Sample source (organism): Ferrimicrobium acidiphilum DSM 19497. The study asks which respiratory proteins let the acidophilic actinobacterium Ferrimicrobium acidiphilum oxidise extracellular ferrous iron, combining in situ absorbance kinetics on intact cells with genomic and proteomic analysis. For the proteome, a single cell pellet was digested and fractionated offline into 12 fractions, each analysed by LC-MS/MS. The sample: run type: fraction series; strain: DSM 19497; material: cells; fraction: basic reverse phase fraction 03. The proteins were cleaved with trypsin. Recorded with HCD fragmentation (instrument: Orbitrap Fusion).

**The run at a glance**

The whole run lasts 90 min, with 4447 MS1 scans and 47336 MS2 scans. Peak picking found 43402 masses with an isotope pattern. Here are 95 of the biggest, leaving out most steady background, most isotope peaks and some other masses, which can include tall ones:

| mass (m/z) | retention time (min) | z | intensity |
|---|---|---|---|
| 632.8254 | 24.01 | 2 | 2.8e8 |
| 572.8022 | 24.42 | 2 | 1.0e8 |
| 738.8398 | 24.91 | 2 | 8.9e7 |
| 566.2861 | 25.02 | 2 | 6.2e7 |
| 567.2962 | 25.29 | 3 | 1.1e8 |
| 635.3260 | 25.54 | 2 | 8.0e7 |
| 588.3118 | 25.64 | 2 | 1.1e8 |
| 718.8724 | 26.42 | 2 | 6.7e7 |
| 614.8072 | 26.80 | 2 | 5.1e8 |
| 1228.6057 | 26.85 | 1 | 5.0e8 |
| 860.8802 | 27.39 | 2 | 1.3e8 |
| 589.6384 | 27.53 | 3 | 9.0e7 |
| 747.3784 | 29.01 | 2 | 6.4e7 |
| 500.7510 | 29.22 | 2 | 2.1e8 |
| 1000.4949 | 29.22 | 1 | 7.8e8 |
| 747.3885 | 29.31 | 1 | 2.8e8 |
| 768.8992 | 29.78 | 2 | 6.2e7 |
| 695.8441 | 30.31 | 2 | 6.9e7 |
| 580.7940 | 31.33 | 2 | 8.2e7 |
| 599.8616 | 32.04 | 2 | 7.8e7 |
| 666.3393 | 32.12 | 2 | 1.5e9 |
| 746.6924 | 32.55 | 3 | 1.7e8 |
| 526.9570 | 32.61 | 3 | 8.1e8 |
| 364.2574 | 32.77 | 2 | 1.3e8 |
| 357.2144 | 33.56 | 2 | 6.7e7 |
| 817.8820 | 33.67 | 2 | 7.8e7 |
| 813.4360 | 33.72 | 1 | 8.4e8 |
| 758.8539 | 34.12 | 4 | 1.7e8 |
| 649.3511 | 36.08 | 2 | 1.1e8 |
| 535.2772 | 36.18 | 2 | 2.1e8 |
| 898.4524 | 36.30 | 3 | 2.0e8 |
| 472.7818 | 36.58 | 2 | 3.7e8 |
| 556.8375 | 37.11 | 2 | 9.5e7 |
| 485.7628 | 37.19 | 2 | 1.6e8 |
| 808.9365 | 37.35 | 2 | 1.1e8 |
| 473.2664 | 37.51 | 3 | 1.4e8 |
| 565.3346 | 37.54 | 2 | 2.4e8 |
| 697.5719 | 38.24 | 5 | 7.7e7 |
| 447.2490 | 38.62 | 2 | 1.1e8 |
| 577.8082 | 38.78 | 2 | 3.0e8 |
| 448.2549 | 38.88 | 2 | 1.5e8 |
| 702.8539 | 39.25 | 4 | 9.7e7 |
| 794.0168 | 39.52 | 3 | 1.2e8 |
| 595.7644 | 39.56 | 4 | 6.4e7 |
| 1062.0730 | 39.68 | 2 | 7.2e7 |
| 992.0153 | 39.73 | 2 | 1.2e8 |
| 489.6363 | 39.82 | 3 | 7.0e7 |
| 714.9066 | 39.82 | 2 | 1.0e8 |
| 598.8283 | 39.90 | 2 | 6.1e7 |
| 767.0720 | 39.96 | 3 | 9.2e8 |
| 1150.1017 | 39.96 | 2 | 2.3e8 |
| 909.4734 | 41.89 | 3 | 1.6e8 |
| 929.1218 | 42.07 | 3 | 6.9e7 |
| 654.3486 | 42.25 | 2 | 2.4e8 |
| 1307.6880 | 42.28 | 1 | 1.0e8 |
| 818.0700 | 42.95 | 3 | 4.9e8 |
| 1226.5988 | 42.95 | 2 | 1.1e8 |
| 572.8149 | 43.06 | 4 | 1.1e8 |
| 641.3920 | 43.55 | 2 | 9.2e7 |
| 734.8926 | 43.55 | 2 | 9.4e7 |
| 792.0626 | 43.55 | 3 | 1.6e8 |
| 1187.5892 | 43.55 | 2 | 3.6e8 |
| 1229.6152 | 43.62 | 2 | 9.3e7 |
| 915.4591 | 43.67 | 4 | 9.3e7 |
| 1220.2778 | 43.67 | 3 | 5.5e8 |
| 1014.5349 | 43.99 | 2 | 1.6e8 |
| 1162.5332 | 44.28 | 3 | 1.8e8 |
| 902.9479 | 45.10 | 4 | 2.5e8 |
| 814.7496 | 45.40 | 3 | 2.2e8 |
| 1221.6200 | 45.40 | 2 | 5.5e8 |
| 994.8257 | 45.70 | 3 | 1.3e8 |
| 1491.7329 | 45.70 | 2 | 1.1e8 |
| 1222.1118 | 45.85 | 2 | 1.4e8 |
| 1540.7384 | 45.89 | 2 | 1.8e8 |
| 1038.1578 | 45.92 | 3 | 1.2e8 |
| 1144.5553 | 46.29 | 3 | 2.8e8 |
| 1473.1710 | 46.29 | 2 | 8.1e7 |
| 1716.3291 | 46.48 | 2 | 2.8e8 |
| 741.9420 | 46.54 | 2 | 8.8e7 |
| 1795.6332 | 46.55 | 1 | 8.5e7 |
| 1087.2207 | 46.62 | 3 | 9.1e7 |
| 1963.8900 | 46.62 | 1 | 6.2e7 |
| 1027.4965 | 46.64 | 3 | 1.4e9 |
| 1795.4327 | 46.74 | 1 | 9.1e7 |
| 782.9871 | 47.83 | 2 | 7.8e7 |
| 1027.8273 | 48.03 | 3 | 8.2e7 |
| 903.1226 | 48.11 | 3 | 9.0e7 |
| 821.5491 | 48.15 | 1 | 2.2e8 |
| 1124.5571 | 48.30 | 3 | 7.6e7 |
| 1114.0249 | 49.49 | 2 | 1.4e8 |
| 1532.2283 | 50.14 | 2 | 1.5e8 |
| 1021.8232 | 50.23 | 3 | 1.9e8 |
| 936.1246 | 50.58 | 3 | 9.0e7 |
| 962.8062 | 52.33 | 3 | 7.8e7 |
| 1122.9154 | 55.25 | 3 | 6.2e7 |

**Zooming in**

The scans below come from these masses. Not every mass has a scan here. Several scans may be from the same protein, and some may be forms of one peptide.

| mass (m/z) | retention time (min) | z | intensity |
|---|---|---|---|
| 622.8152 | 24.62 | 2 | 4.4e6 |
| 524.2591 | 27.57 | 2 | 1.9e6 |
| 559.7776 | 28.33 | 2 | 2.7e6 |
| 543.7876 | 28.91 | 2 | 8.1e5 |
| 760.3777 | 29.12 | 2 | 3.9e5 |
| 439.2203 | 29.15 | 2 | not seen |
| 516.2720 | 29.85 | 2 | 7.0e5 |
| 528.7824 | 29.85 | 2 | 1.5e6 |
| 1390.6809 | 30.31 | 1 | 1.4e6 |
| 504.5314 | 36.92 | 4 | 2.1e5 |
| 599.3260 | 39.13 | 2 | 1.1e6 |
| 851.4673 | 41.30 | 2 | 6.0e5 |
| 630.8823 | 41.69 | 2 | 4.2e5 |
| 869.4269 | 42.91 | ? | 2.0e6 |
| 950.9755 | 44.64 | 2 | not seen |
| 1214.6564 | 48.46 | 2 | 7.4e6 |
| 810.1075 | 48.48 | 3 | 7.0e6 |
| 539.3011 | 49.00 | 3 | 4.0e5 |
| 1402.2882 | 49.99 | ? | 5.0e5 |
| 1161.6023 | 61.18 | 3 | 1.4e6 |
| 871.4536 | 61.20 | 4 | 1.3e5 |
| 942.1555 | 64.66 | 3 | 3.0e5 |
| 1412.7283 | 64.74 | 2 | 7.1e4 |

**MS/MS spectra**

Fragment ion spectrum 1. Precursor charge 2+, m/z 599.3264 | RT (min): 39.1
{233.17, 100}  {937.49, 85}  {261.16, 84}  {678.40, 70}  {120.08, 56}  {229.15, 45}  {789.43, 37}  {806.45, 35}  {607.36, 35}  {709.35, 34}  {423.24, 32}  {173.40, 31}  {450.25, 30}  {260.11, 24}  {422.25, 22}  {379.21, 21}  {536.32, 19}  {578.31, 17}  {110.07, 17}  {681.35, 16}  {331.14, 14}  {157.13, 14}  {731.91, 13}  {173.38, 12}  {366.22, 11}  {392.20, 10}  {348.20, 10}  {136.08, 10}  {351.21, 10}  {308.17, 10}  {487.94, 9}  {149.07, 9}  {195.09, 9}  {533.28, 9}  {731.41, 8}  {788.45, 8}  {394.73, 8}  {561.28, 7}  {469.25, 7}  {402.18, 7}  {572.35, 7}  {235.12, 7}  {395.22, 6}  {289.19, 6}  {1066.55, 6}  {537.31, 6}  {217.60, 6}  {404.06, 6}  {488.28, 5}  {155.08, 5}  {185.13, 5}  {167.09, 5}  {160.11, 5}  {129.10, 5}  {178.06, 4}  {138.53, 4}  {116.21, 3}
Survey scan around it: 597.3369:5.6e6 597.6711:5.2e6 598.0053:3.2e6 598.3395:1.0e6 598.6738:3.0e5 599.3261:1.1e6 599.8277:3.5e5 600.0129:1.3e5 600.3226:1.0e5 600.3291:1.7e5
ID: FLMQAAIGHPL, probability 99%
Protein: NAD dependent epimerase/dehydratase family protein (FEAC_10160, A0A0D8FYD1)
Interpreted peaks:
229.15 → y2
366.22 → y3
423.24 → y4
536.32 → y5
607.36 → y6
678.40 → y7
806.45 → y8
937.49 → y9
469.25 → y9 2+
261.16 → b2
392.20 → b3
1066.55 → b10
348.20 → y3-H2O
789.43 → y8-NH3
395.22 → y8-NH3 2+
233.17 → a2
157.13 → int AI-CO
167.09 → int GH-CO
185.13 → int AI
195.09 → int GH
235.12 → int HP
260.11 → int MQ
308.17 → int IGH
331.14 → int MQA
379.21 → int AIGH
402.18 → int MQAA
110.07 → imm(H)
120.08 → imm(F)

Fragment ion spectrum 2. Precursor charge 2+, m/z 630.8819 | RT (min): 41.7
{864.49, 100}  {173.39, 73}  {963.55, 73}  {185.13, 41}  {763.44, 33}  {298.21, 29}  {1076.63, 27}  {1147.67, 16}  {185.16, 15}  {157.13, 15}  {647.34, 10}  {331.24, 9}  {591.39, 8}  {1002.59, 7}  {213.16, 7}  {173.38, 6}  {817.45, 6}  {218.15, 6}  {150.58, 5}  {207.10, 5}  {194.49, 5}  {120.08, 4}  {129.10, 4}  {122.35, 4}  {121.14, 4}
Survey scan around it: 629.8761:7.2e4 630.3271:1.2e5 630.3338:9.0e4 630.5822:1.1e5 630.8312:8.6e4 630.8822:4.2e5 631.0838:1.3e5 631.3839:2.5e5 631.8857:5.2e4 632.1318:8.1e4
ID: IAIVTGDFLLAK, probability 99%
Protein: Heptaprenyl diphosphate synthase component 2 (hepT, A0A0D8FXI8)
Interpreted peaks:
218.15 → y2
331.24 → y3
591.39 → y5
763.44 → y7
864.49 → y8
963.55 → y9
1076.63 → y10
1147.67 → y11
185.13 → b2
298.21 → b3
817.45 → b8
129.10 → y1-H2O
157.13 → a2
120.08 → imm(F)

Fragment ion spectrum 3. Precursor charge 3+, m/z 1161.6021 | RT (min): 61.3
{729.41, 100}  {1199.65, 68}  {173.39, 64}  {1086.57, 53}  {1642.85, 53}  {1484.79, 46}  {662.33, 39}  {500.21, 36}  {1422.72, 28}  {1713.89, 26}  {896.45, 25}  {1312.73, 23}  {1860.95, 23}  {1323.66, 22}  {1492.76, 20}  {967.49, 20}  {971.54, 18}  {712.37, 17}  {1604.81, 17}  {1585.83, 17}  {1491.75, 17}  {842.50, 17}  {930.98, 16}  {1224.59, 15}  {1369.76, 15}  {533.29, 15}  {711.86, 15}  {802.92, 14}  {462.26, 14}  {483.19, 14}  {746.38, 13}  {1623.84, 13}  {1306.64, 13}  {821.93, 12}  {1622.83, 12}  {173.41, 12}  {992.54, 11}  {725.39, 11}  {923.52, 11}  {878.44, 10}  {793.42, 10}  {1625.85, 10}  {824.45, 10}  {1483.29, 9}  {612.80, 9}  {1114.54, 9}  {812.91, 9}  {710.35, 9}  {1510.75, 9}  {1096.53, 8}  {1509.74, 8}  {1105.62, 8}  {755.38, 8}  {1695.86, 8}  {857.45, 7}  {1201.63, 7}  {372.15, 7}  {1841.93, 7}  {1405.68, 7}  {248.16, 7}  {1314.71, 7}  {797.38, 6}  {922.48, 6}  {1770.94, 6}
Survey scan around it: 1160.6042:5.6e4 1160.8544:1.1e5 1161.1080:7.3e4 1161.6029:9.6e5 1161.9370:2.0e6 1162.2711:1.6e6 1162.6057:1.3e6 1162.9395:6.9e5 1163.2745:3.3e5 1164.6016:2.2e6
ID: QDQGAPLSVAEQVVSIFAGTN(+0.98)GLLDELPVADVTK, probability 98%
Protein: ATP synthase subunit alpha (atpA, A0A0D8FX63)
Interpreted peaks:
248.16 → y2
462.26 → y4
533.29 → y5
729.41 → y7
842.50 → y8
971.54 → y9
1086.57 → y10
1199.65 → y11
1312.73 → y12
1369.76 → y13
1484.79 → y14
1585.83 → y15
793.42 → y15 2+
1642.85 → y16
821.93 → y16 2+
1713.89 → y17
857.45 → y17 2+
1860.95 → y18
930.98 → y18 2+
372.15 → b3
500.21 → b5
710.35 → b7
797.38 → b8
896.45 → b9
967.49 → b10
1096.53 → b11
1224.59 → b12
1323.66 → b13
1422.72 → b14
1622.83 → b16
1695.86 → y17-H2O
1483.29 → y29-H2O 2+
483.19 → b5-NH3
878.44 → b9-H2O
1306.64 → b13-NH3
1491.75 → b15-H2O
1492.76 → b15-H2O iso1
1623.84 → b16 iso1

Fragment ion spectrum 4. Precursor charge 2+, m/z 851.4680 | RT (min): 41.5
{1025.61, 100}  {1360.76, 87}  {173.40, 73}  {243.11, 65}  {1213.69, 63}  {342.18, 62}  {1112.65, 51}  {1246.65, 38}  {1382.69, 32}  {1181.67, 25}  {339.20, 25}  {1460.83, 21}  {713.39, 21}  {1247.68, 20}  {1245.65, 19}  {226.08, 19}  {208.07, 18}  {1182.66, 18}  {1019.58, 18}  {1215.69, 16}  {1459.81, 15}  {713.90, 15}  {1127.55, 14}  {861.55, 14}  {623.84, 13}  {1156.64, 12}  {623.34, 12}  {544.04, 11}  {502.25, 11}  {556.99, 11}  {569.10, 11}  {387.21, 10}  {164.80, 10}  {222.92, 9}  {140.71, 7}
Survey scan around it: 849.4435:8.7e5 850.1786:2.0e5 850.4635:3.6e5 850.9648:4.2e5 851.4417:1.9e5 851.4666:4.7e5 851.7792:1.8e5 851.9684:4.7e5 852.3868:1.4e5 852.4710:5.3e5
ID: NQVFTSPSAAAAVILGR, probability 90%
Protein: GIY-YIG domain-containing protein (FEAC_14220, A0A0D8FUK1)
Interpreted peaks:
1025.61 → y11
1112.65 → y12
1213.69 → y13
1360.76 → y14
243.11 → b2
342.18 → b3
226.08 → b2-NH3
1127.55 → b12-H2O

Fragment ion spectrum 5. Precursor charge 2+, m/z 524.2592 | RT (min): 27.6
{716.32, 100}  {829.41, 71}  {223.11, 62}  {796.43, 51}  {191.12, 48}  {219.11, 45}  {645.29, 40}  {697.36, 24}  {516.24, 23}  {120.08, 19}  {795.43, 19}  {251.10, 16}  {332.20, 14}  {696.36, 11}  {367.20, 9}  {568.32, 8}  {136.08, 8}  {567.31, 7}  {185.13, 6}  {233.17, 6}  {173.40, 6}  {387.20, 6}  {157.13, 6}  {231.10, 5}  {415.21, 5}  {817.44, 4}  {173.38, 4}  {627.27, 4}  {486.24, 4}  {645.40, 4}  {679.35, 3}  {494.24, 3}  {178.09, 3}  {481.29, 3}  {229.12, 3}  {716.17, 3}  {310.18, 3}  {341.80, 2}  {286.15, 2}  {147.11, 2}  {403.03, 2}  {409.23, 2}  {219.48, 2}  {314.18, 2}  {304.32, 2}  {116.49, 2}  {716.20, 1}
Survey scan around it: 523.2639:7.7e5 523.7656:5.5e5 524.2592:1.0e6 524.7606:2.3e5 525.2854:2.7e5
ID: AFLAEERPD, probability 99%
Protein: NAD dependent epimerase/dehydratase family protein (FEAC_10160, A0A0D8FYD1)
Interpreted peaks:
231.10 → y2
387.20 → y3
516.24 → y4
645.29 → y5
716.32 → y6
829.41 → y7
415.21 → y7 2+
219.11 → b2
332.20 → b3
627.27 → y5-H2O
191.12 → a2
157.13 → int LA-CO
185.13 → int LA
286.15 → int ER
486.24 → int AEER
120.08 → imm(F)

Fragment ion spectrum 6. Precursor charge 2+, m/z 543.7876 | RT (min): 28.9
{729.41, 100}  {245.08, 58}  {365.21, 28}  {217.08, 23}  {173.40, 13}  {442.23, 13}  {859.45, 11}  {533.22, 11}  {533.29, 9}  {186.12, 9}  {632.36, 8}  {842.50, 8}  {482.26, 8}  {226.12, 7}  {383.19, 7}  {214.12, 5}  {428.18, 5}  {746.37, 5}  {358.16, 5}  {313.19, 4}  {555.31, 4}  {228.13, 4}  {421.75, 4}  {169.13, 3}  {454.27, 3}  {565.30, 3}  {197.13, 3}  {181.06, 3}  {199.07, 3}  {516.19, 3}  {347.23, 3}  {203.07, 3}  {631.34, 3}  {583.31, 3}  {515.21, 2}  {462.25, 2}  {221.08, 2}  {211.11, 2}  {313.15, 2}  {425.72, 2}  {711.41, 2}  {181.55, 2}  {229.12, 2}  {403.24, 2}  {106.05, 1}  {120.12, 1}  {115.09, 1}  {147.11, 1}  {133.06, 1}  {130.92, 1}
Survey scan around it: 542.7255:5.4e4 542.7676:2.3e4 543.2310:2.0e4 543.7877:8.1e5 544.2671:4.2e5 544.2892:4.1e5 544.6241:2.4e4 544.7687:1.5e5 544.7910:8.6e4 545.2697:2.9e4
Compared with scan 3, the neutral mass is about 2396.22 Da lighter. Recurring here: that scan's y4, y5, y7 and y8.
ID: DELPVADVTK, probability 99%
Protein: ATP synthase subunit alpha (atpA, A0A0D8FX63)
Interpreted peaks:
147.11 → y1
347.23 → y3
462.25 → y4
533.29 → y5
632.36 → y6
729.41 → y7
365.21 → y7 2+
842.50 → y8
421.75 → y8 2+
245.08 → b2
358.16 → b3
711.41 → y7-H2O
217.08 → a2
169.13 → int PV-CO
197.13 → int PV
383.19 → int PVAD
482.26 → int PVADV
583.31 → int PVADVT

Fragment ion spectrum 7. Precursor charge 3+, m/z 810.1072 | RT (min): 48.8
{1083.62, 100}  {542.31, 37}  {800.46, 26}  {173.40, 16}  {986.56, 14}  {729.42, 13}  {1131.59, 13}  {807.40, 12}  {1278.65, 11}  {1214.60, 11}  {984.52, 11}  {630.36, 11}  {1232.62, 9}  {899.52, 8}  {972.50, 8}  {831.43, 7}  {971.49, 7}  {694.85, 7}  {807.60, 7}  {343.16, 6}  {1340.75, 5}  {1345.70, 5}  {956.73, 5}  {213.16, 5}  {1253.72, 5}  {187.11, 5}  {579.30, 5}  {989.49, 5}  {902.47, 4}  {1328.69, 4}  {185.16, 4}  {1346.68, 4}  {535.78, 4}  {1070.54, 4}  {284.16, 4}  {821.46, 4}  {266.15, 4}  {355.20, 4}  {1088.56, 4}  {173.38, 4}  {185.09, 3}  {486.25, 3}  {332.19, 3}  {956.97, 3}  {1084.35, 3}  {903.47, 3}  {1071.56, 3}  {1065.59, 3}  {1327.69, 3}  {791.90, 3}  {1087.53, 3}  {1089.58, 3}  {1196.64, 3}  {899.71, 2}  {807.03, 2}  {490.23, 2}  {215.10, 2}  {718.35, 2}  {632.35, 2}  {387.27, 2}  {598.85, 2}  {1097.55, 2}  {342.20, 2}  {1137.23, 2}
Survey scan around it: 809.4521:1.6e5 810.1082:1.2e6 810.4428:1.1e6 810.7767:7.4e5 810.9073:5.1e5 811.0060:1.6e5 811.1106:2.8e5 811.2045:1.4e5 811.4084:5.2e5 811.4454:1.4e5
ID: VLEFGDGIASVSGLPSVAVNEVLR, probability 99%
Protein: ATP synthase subunit alpha (atpA, A0A0D8FX63)
Interpreted peaks:
387.27 → y3
630.36 → y5
729.42 → y6
800.46 → y7
899.52 → y8
986.56 → y9
1083.62 → y10
542.31 → y10 2+
598.85 → y11 2+
1253.72 → y12
1340.75 → y13
213.16 → b2
342.20 → b3
831.43 → b8
902.47 → b9
989.49 → b10
1088.56 → b11
1232.62 → b13
1345.70 → b14
1065.59 → y10-H2O
971.49 → b10-H2O
1070.54 → b11-H2O
1214.60 → b13-H2O
1327.69 → b14-H2O
185.16 → a2
185.09 → int PS
187.11 → int SV
266.15 → int PSV-H2O
284.16 → int PSV
355.20 → int SGLP
972.50 → b10-H2O iso1
Further peaks fit a co-eluting peptide: DVQFFYNLYVANK (2+, m/z 810.91): b2 215.10, y3 332.19, b3 343.16, b4 490.23, y7 821.46, y8 984.52, y9 1131.59, y10 1278.65

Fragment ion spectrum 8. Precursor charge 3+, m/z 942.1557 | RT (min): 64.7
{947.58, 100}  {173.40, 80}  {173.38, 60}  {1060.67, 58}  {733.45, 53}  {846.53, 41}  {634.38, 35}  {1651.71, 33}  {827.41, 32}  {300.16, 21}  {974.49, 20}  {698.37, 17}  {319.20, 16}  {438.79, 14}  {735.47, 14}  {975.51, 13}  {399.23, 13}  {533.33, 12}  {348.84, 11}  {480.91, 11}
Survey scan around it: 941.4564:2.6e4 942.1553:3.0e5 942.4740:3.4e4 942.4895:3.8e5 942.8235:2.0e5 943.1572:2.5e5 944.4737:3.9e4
ID: VEAVGELEFFDDANDLLTLVTTLTAK, probability 99%
Protein: Protease synthase and sporulation protein PAI 2 (paiB, A0A0D8FRE6)
Interpreted peaks:
319.20 → y3
533.33 → y5
634.38 → y6
733.45 → y7
846.53 → y8
947.58 → y9
1060.67 → y10
300.16 → b3
399.23 → b4
698.37 → b7
827.41 → b8
974.49 → b9
1651.71 → b15

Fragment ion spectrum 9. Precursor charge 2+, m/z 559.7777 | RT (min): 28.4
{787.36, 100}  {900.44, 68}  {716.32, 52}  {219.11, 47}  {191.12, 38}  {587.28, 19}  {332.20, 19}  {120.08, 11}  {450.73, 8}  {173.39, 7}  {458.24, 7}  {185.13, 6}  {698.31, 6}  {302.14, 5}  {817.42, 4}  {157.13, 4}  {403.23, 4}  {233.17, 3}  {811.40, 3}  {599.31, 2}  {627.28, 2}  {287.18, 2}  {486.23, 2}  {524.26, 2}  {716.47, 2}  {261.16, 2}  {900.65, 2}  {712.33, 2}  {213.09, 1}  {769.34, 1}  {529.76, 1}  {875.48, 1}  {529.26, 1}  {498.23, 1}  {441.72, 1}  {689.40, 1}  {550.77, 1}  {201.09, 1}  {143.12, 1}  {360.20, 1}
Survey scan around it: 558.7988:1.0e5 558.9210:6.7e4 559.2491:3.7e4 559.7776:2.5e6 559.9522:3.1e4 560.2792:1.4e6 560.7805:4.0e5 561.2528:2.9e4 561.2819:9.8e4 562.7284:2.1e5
Compared with scan 5, this peptide measures about 71.04 Da heavier. The peaks in common include that scan's b2 and b3. Shifted by that mass: scan 5's y2 to 302.14 (y3 here), y3 to 458.24 (y4 here), y4 to 587.28 (y5 here), y5 to 716.32 (y6 here), y6 to 787.36 (y7 here).
ID: AFLAEERPDA, probability 99%
Protein: NAD dependent epimerase/dehydratase family protein (FEAC_10160, A0A0D8FYD1)
Interpreted peaks:
302.14 → y3
458.24 → y4
587.28 → y5
716.32 → y6
787.36 → y7
900.44 → y8
450.73 → y8 2+
524.26 → y9 2+
219.11 → b2
332.20 → b3
403.23 → b4
817.42 → b7
698.31 → y6-H2O
441.72 → y8-H2O 2+
191.12 → a2
550.77 → prec-H2O 2+
157.13 → int LA-CO
185.13 → int LA
201.09 → int AE
213.09 → int PD
233.17 → int FL-CO
261.16 → int FL
486.23 → int AEER
120.08 → imm(F)

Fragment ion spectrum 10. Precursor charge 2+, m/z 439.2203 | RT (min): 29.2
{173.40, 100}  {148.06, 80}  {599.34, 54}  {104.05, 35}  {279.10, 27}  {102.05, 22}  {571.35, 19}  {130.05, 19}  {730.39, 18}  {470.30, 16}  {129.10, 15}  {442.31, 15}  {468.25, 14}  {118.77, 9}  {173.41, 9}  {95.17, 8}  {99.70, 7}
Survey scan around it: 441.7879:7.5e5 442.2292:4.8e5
ID: KIDIEME, probability 95%
Protein: NAD dependent epimerase/dehydratase family protein (FEAC_10160, A0A0D8FYD1)
Interpreted peaks:
148.06 → y1
279.10 → y2
470.30 → b4
599.34 → b5
730.39 → b6
130.05 → y1-H2O
442.31 → a4
571.35 → a5
102.05 → imm(E)
104.05 → imm(M)

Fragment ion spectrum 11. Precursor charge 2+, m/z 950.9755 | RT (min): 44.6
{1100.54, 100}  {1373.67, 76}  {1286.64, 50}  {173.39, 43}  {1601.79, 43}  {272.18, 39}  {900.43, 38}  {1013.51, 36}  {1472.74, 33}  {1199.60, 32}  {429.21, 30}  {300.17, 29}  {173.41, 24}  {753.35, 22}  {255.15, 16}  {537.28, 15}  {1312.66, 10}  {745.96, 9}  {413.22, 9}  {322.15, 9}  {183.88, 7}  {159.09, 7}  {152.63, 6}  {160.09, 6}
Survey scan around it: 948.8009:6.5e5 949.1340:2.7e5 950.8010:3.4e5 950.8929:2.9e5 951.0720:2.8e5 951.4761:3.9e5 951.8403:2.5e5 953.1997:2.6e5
ID: WLEVSSVSLFTDYQAR, probability 99%
Protein: Serine--tRNA ligase (serS, A0A0D8FR43)
Interpreted peaks:
537.28 → y4
753.35 → y6
900.43 → y7
1013.51 → y8
1100.54 → y9
1199.60 → y10
1286.64 → y11
1373.67 → y12
1472.74 → y13
1601.79 → y14
300.17 → b2
429.21 → b3
272.18 → a2
159.09 → imm(W)

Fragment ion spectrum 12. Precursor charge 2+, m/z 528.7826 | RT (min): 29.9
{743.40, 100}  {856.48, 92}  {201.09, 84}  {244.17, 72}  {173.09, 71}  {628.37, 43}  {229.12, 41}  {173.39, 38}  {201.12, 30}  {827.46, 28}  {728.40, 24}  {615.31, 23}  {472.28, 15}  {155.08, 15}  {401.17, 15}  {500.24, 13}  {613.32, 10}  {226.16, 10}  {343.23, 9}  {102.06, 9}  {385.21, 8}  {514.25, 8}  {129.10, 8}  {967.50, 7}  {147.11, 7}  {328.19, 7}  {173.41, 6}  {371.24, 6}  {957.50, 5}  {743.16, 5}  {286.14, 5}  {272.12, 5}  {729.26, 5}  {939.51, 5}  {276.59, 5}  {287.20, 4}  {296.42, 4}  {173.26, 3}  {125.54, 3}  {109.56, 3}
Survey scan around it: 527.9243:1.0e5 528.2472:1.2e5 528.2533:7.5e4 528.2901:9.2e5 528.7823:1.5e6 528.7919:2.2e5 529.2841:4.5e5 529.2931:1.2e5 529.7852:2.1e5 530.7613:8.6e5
ID: AEIDGVEVPK, probability 99%
Protein: Malate dehydrogenase (mdh, A0A0D8FV66)
Interpreted peaks:
147.11 → y1
244.17 → y2
343.23 → y3
472.28 → y4
628.37 → y6
743.40 → y7
856.48 → y8
201.09 → b2
129.10 → y1-H2O
226.16 → y2-H2O
173.09 → a2
201.12 → int ID-CO
229.12 → int ID
272.12 → int DGV
286.14 → int IDG
328.19 → int VEV
385.21 → int IDGV
401.17 → int DGVE
102.06 → imm(E)

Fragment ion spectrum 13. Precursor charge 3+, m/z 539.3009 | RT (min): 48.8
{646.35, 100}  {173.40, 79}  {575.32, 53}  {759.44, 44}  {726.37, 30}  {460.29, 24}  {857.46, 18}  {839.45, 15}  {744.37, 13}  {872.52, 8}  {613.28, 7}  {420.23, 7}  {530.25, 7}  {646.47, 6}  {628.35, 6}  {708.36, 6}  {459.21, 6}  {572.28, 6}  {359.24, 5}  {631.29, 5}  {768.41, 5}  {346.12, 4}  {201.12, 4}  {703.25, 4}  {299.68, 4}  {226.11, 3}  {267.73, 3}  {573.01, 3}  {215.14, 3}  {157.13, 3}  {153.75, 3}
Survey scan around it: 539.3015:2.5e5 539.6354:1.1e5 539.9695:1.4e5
ID: LSQ(+0.98)EIATLLADTLAR, probability 95%
Protein: Heptaprenyl diphosphate synthase component 2 (hepT, A0A0D8FXI8)
Interpreted peaks:
359.24 → y3
460.29 → y4
575.32 → y5
646.35 → y6
759.44 → y7
872.52 → y8
201.12 → b2
459.21 → b4
744.37 → b7
857.46 → b8
628.35 → y6-H2O
726.37 → b7-H2O
839.45 → b8-H2O
215.14 → int TL
346.12 → int SQ(+0.98)E

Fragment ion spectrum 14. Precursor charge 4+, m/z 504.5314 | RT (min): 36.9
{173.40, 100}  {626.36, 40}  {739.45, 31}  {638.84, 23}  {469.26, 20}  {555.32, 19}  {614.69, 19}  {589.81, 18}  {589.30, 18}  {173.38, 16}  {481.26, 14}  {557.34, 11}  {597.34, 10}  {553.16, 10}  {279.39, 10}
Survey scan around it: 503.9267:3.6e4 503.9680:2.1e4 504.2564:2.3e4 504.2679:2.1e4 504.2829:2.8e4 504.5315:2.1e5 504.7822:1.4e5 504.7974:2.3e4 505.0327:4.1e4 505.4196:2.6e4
ID: VRDLAALVSEHTGVGIQHL, probability 90%
Protein: NAD dependent epimerase/dehydratase family protein (FEAC_10160, A0A0D8FYD1)
Interpreted peaks:
481.26 → y9 2+
589.30 → y11 2+
638.84 → y12 2+
555.32 → b5
626.36 → b6
739.45 → b7
589.81 → y11 2+ iso1

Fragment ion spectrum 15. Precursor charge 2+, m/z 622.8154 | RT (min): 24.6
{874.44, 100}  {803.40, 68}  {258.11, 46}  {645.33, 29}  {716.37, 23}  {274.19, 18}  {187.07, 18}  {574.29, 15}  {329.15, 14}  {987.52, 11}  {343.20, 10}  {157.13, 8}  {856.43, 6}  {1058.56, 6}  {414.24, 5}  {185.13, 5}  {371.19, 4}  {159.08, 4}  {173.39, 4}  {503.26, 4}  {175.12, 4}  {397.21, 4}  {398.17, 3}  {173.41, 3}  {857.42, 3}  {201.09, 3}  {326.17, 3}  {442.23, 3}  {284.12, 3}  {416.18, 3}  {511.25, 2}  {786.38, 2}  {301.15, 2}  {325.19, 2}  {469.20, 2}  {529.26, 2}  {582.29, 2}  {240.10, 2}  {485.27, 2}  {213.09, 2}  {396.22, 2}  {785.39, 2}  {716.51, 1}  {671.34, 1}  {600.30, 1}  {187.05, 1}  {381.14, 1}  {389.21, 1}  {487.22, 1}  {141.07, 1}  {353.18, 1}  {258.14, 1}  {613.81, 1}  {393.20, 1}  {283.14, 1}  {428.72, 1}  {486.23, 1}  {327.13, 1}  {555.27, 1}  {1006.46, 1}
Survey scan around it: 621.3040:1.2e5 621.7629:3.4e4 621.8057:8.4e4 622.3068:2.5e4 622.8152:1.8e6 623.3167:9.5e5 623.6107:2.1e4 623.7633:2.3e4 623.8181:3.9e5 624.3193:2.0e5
ID: GEAIASAAANDVR, probability 99%
Protein: Malate dehydrogenase (mdh, A0A0D8FV66)
Interpreted peaks:
175.12 → y1
274.19 → y2
389.21 → y3
503.26 → y4
574.29 → y5
645.33 → y6
716.37 → y7
803.40 → y8
874.44 → y9
987.52 → y10
1058.56 → y11
187.07 → b2
258.11 → b3
371.19 → b4
442.23 → b5
529.26 → b6
600.30 → b7
671.34 → b8
486.23 → y4-NH3
785.39 → y8-H2O
786.38 → y8-NH3
393.20 → y8-H2O 2+
428.72 → y9-H2O 2+
485.27 → y10-H2O 2+
240.10 → b3-H2O
353.18 → b4-H2O
511.25 → b6-H2O
582.29 → b7-H2O
159.08 → a2
343.20 → a4
414.24 → a5
613.81 → prec-H2O 2+
157.13 → int AI-CO
185.13 → int AI
201.09 → int EA
301.15 → int ASAA
329.15 → int NDV

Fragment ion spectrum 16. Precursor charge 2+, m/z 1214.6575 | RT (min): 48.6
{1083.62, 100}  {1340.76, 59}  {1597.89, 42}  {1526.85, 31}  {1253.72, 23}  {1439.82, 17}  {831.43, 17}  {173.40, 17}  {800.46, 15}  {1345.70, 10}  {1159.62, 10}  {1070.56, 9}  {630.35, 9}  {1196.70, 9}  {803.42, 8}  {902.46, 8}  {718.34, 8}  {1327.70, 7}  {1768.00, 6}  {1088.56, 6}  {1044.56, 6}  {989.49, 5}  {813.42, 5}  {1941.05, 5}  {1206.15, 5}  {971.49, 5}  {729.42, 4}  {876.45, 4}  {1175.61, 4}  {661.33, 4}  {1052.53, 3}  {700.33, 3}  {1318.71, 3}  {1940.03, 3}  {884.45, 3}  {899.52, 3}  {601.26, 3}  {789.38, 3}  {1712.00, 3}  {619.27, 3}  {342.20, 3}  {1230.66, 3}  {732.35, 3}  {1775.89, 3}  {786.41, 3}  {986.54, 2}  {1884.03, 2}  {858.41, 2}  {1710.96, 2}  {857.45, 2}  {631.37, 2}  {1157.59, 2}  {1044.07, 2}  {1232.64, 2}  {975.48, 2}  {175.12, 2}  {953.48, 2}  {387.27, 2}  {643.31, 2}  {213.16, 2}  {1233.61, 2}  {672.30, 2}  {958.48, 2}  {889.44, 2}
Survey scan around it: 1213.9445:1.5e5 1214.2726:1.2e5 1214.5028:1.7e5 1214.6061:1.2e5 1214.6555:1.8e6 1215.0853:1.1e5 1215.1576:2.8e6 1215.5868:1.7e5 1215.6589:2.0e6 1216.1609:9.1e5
The same neutral mass as scan 7, in a different charge state and at about the same time. Shared peaks include scan 7's b11, b14, y3, y5, y7, y10, y12 and y13.
ID: VLEFGDGIASVSGLPSVAVNEVLR, probability 99%
Protein: ATP synthase subunit alpha (atpA, A0A0D8FX63)
Interpreted peaks:
175.12 → y1
387.27 → y3
630.35 → y5
800.46 → y7
1083.62 → y10
1196.70 → y11
1253.72 → y12
1340.76 → y13
1439.82 → y14
1526.85 → y15
1597.89 → y16
1710.96 → y17
1768.00 → y18
1940.03 → y20
1044.07 → y21 2+
213.16 → b2
342.20 → b3
661.33 → b6
718.34 → b7
831.43 → b8
902.46 → b9
989.49 → b10
1088.56 → b11
1175.61 → b12
1345.70 → b14
643.31 → b6-H2O
700.33 → b7-H2O
813.42 → b8-H2O
884.45 → b9-H2O
971.49 → b10-H2O
1070.56 → b11-H2O
1157.59 → b12-H2O
1327.70 → b14-H2O
1206.15 → prec-NH3 2+

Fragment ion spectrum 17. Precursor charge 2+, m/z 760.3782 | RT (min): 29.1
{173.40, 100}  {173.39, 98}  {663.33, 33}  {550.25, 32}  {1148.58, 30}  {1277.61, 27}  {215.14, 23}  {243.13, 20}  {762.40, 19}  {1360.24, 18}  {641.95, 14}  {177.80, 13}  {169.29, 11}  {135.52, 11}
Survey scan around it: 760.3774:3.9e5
ID: LEEDGTLVLSNDSK, probability 90%
Protein: GIY-YIG domain-containing protein (FEAC_14220, A0A0D8FUK1)
Interpreted peaks:
550.25 → y5
663.33 → y6
762.40 → y7
1148.58 → y11
1277.61 → y12
243.13 → b2
215.14 → a2

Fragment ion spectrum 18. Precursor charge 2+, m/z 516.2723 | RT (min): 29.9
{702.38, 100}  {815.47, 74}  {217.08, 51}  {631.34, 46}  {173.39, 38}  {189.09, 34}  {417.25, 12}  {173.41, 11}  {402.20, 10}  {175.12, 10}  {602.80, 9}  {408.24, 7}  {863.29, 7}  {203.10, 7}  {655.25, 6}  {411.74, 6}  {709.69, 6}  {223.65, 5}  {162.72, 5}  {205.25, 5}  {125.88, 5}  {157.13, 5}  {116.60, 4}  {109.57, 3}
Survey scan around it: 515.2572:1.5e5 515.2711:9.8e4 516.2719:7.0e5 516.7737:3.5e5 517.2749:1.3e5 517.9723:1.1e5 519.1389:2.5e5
ID: SEIADVIQ(+0.98)R, probability 95%
Protein: ATP synthase subunit alpha (atpA, A0A0D8FX63)
Interpreted peaks:
175.12 → y1
417.25 → y3
631.34 → y5
702.38 → y6
815.47 → y7
408.24 → y7 2+
217.08 → b2
189.09 → a2

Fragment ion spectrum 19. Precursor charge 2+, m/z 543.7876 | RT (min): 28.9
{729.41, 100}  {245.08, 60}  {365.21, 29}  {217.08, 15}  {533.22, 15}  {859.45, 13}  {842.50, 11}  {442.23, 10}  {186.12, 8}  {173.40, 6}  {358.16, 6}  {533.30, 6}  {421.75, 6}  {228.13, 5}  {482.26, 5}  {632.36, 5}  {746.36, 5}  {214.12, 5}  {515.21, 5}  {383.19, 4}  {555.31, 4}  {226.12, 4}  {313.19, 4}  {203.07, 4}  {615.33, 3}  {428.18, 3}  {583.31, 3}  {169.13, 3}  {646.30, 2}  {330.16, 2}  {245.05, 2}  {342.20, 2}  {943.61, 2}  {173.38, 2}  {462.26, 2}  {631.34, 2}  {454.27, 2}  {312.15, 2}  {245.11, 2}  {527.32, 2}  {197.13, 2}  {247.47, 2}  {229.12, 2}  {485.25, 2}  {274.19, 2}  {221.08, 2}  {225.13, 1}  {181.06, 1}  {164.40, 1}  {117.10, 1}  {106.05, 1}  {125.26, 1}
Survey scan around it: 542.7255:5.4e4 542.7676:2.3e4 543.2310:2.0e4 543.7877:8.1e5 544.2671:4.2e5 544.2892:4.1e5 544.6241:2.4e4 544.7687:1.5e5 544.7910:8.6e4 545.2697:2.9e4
The same precursor as scan 6 and at about the same time. The peaks in common include that scan's b3, y4, y5, y6, y7, y7 2+, y8 and y8 2+.
ID: DELPVADVTK, probability 99%
Protein: ATP synthase subunit alpha (atpA, A0A0D8FX63)
Interpreted peaks:
462.26 → y4
533.30 → y5
632.36 → y6
729.41 → y7
365.21 → y7 2+
842.50 → y8
421.75 → y8 2+
245.08 → b2
358.16 → b3
615.33 → y6-NH3
217.08 → a2
330.16 → a3
169.13 → int PV-CO
197.13 → int PV
383.19 → int PVAD
482.26 → int PVADV
583.31 → int PVADVT

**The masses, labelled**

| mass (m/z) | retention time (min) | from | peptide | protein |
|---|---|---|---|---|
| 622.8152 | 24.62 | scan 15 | GEAIASAAANDVR | mdh |
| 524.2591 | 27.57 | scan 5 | AFLAEERPD | NAD dependent epimerase/dehydratase family protein (A0A0D8FYD1) |
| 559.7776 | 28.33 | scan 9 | AFLAEERPDA | NAD dependent epimerase/dehydratase family protein (A0A0D8FYD1) |
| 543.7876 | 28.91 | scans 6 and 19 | DELPVADVTK | atpA |
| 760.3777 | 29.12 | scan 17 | LEEDGTLVLSNDSK | GIY-YIG domain-containing protein (A0A0D8FUK1) |
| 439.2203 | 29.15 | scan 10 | KIDIEME | NAD dependent epimerase/dehydratase family protein (A0A0D8FYD1) |
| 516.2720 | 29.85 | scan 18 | SEIADVIQ(+0.98)R | atpA |
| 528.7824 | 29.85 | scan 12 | AEIDGVEVPK | mdh |
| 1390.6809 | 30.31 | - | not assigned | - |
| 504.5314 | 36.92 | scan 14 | VRDLAALVSEHTGVGIQHL | NAD dependent epimerase/dehydratase family protein (A0A0D8FYD1) |
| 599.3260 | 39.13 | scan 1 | FLMQAAIGHPL | NAD dependent epimerase/dehydratase family protein (A0A0D8FYD1) |
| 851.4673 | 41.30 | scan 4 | NQVFTSPSAAAAVILGR | GIY-YIG domain-containing protein (A0A0D8FUK1) |
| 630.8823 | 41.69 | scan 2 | IAIVTGDFLLAK | hepT |
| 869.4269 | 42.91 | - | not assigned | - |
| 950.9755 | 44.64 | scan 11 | WLEVSSVSLFTDYQAR | serS |
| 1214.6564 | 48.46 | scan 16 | VLEFGDGIASVSGLPSVAVNEVLR | atpA |
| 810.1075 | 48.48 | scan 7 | VLEFGDGIASVSGLPSVAVNEVLR | atpA |
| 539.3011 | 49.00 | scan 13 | LSQ(+0.98)EIATLLADTLAR | hepT |
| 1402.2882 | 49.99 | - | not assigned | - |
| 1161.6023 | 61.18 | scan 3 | QDQGAPLSVAEQVVSIFAGTN(+0.98)GLLDELPVADVTK | atpA |
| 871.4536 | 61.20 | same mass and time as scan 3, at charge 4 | QDQGAPLSVAEQVVSIFAGTN(+0.98)GLLDELPVADVTK | atpA |
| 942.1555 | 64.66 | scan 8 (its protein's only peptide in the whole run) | VEAVGELEFFDDANDLLTLVTTLTAK | paiB (rests on one peptide) |
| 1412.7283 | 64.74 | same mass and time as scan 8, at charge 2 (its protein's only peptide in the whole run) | VEAVGELEFFDDANDLLTLVTTLTAK | paiB (rests on one peptide) |

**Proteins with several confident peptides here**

- Scans 1, 5, 9, 10 and 14: 5 peptides of NAD dependent epimerase/dehydratase family protein (FEAC_10160, A0A0D8FYD1). These scans cover residues 10-16, 57-66, 223-233 and 281-299 of its 365 residues.
- Scans 2 and 13: 2 peptides of Heptaprenyl diphosphate synthase component 2 (hepT, A0A0D8FXI8). These scans cover residues 106-117 and 125-139 of its 332 residues.
- Scans 3, 6, 7, 16, 18 and 19: 4 peptides of ATP synthase subunit alpha (atpA, A0A0D8FX63). These scans cover residues 10-18, 35-58 and 426-459 of its 508 residues.
- Scans 4 and 17: 2 peptides of GIY-YIG domain-containing protein (FEAC_14220, A0A0D8FUK1). These scans cover residues 244-257 and 264-280 of its 314 residues.
- Scans 12 and 15: 2 peptides of Malate dehydrogenase (mdh, A0A0D8FV66). These scans cover residues 113-125 and 198-207 of its 327 residues.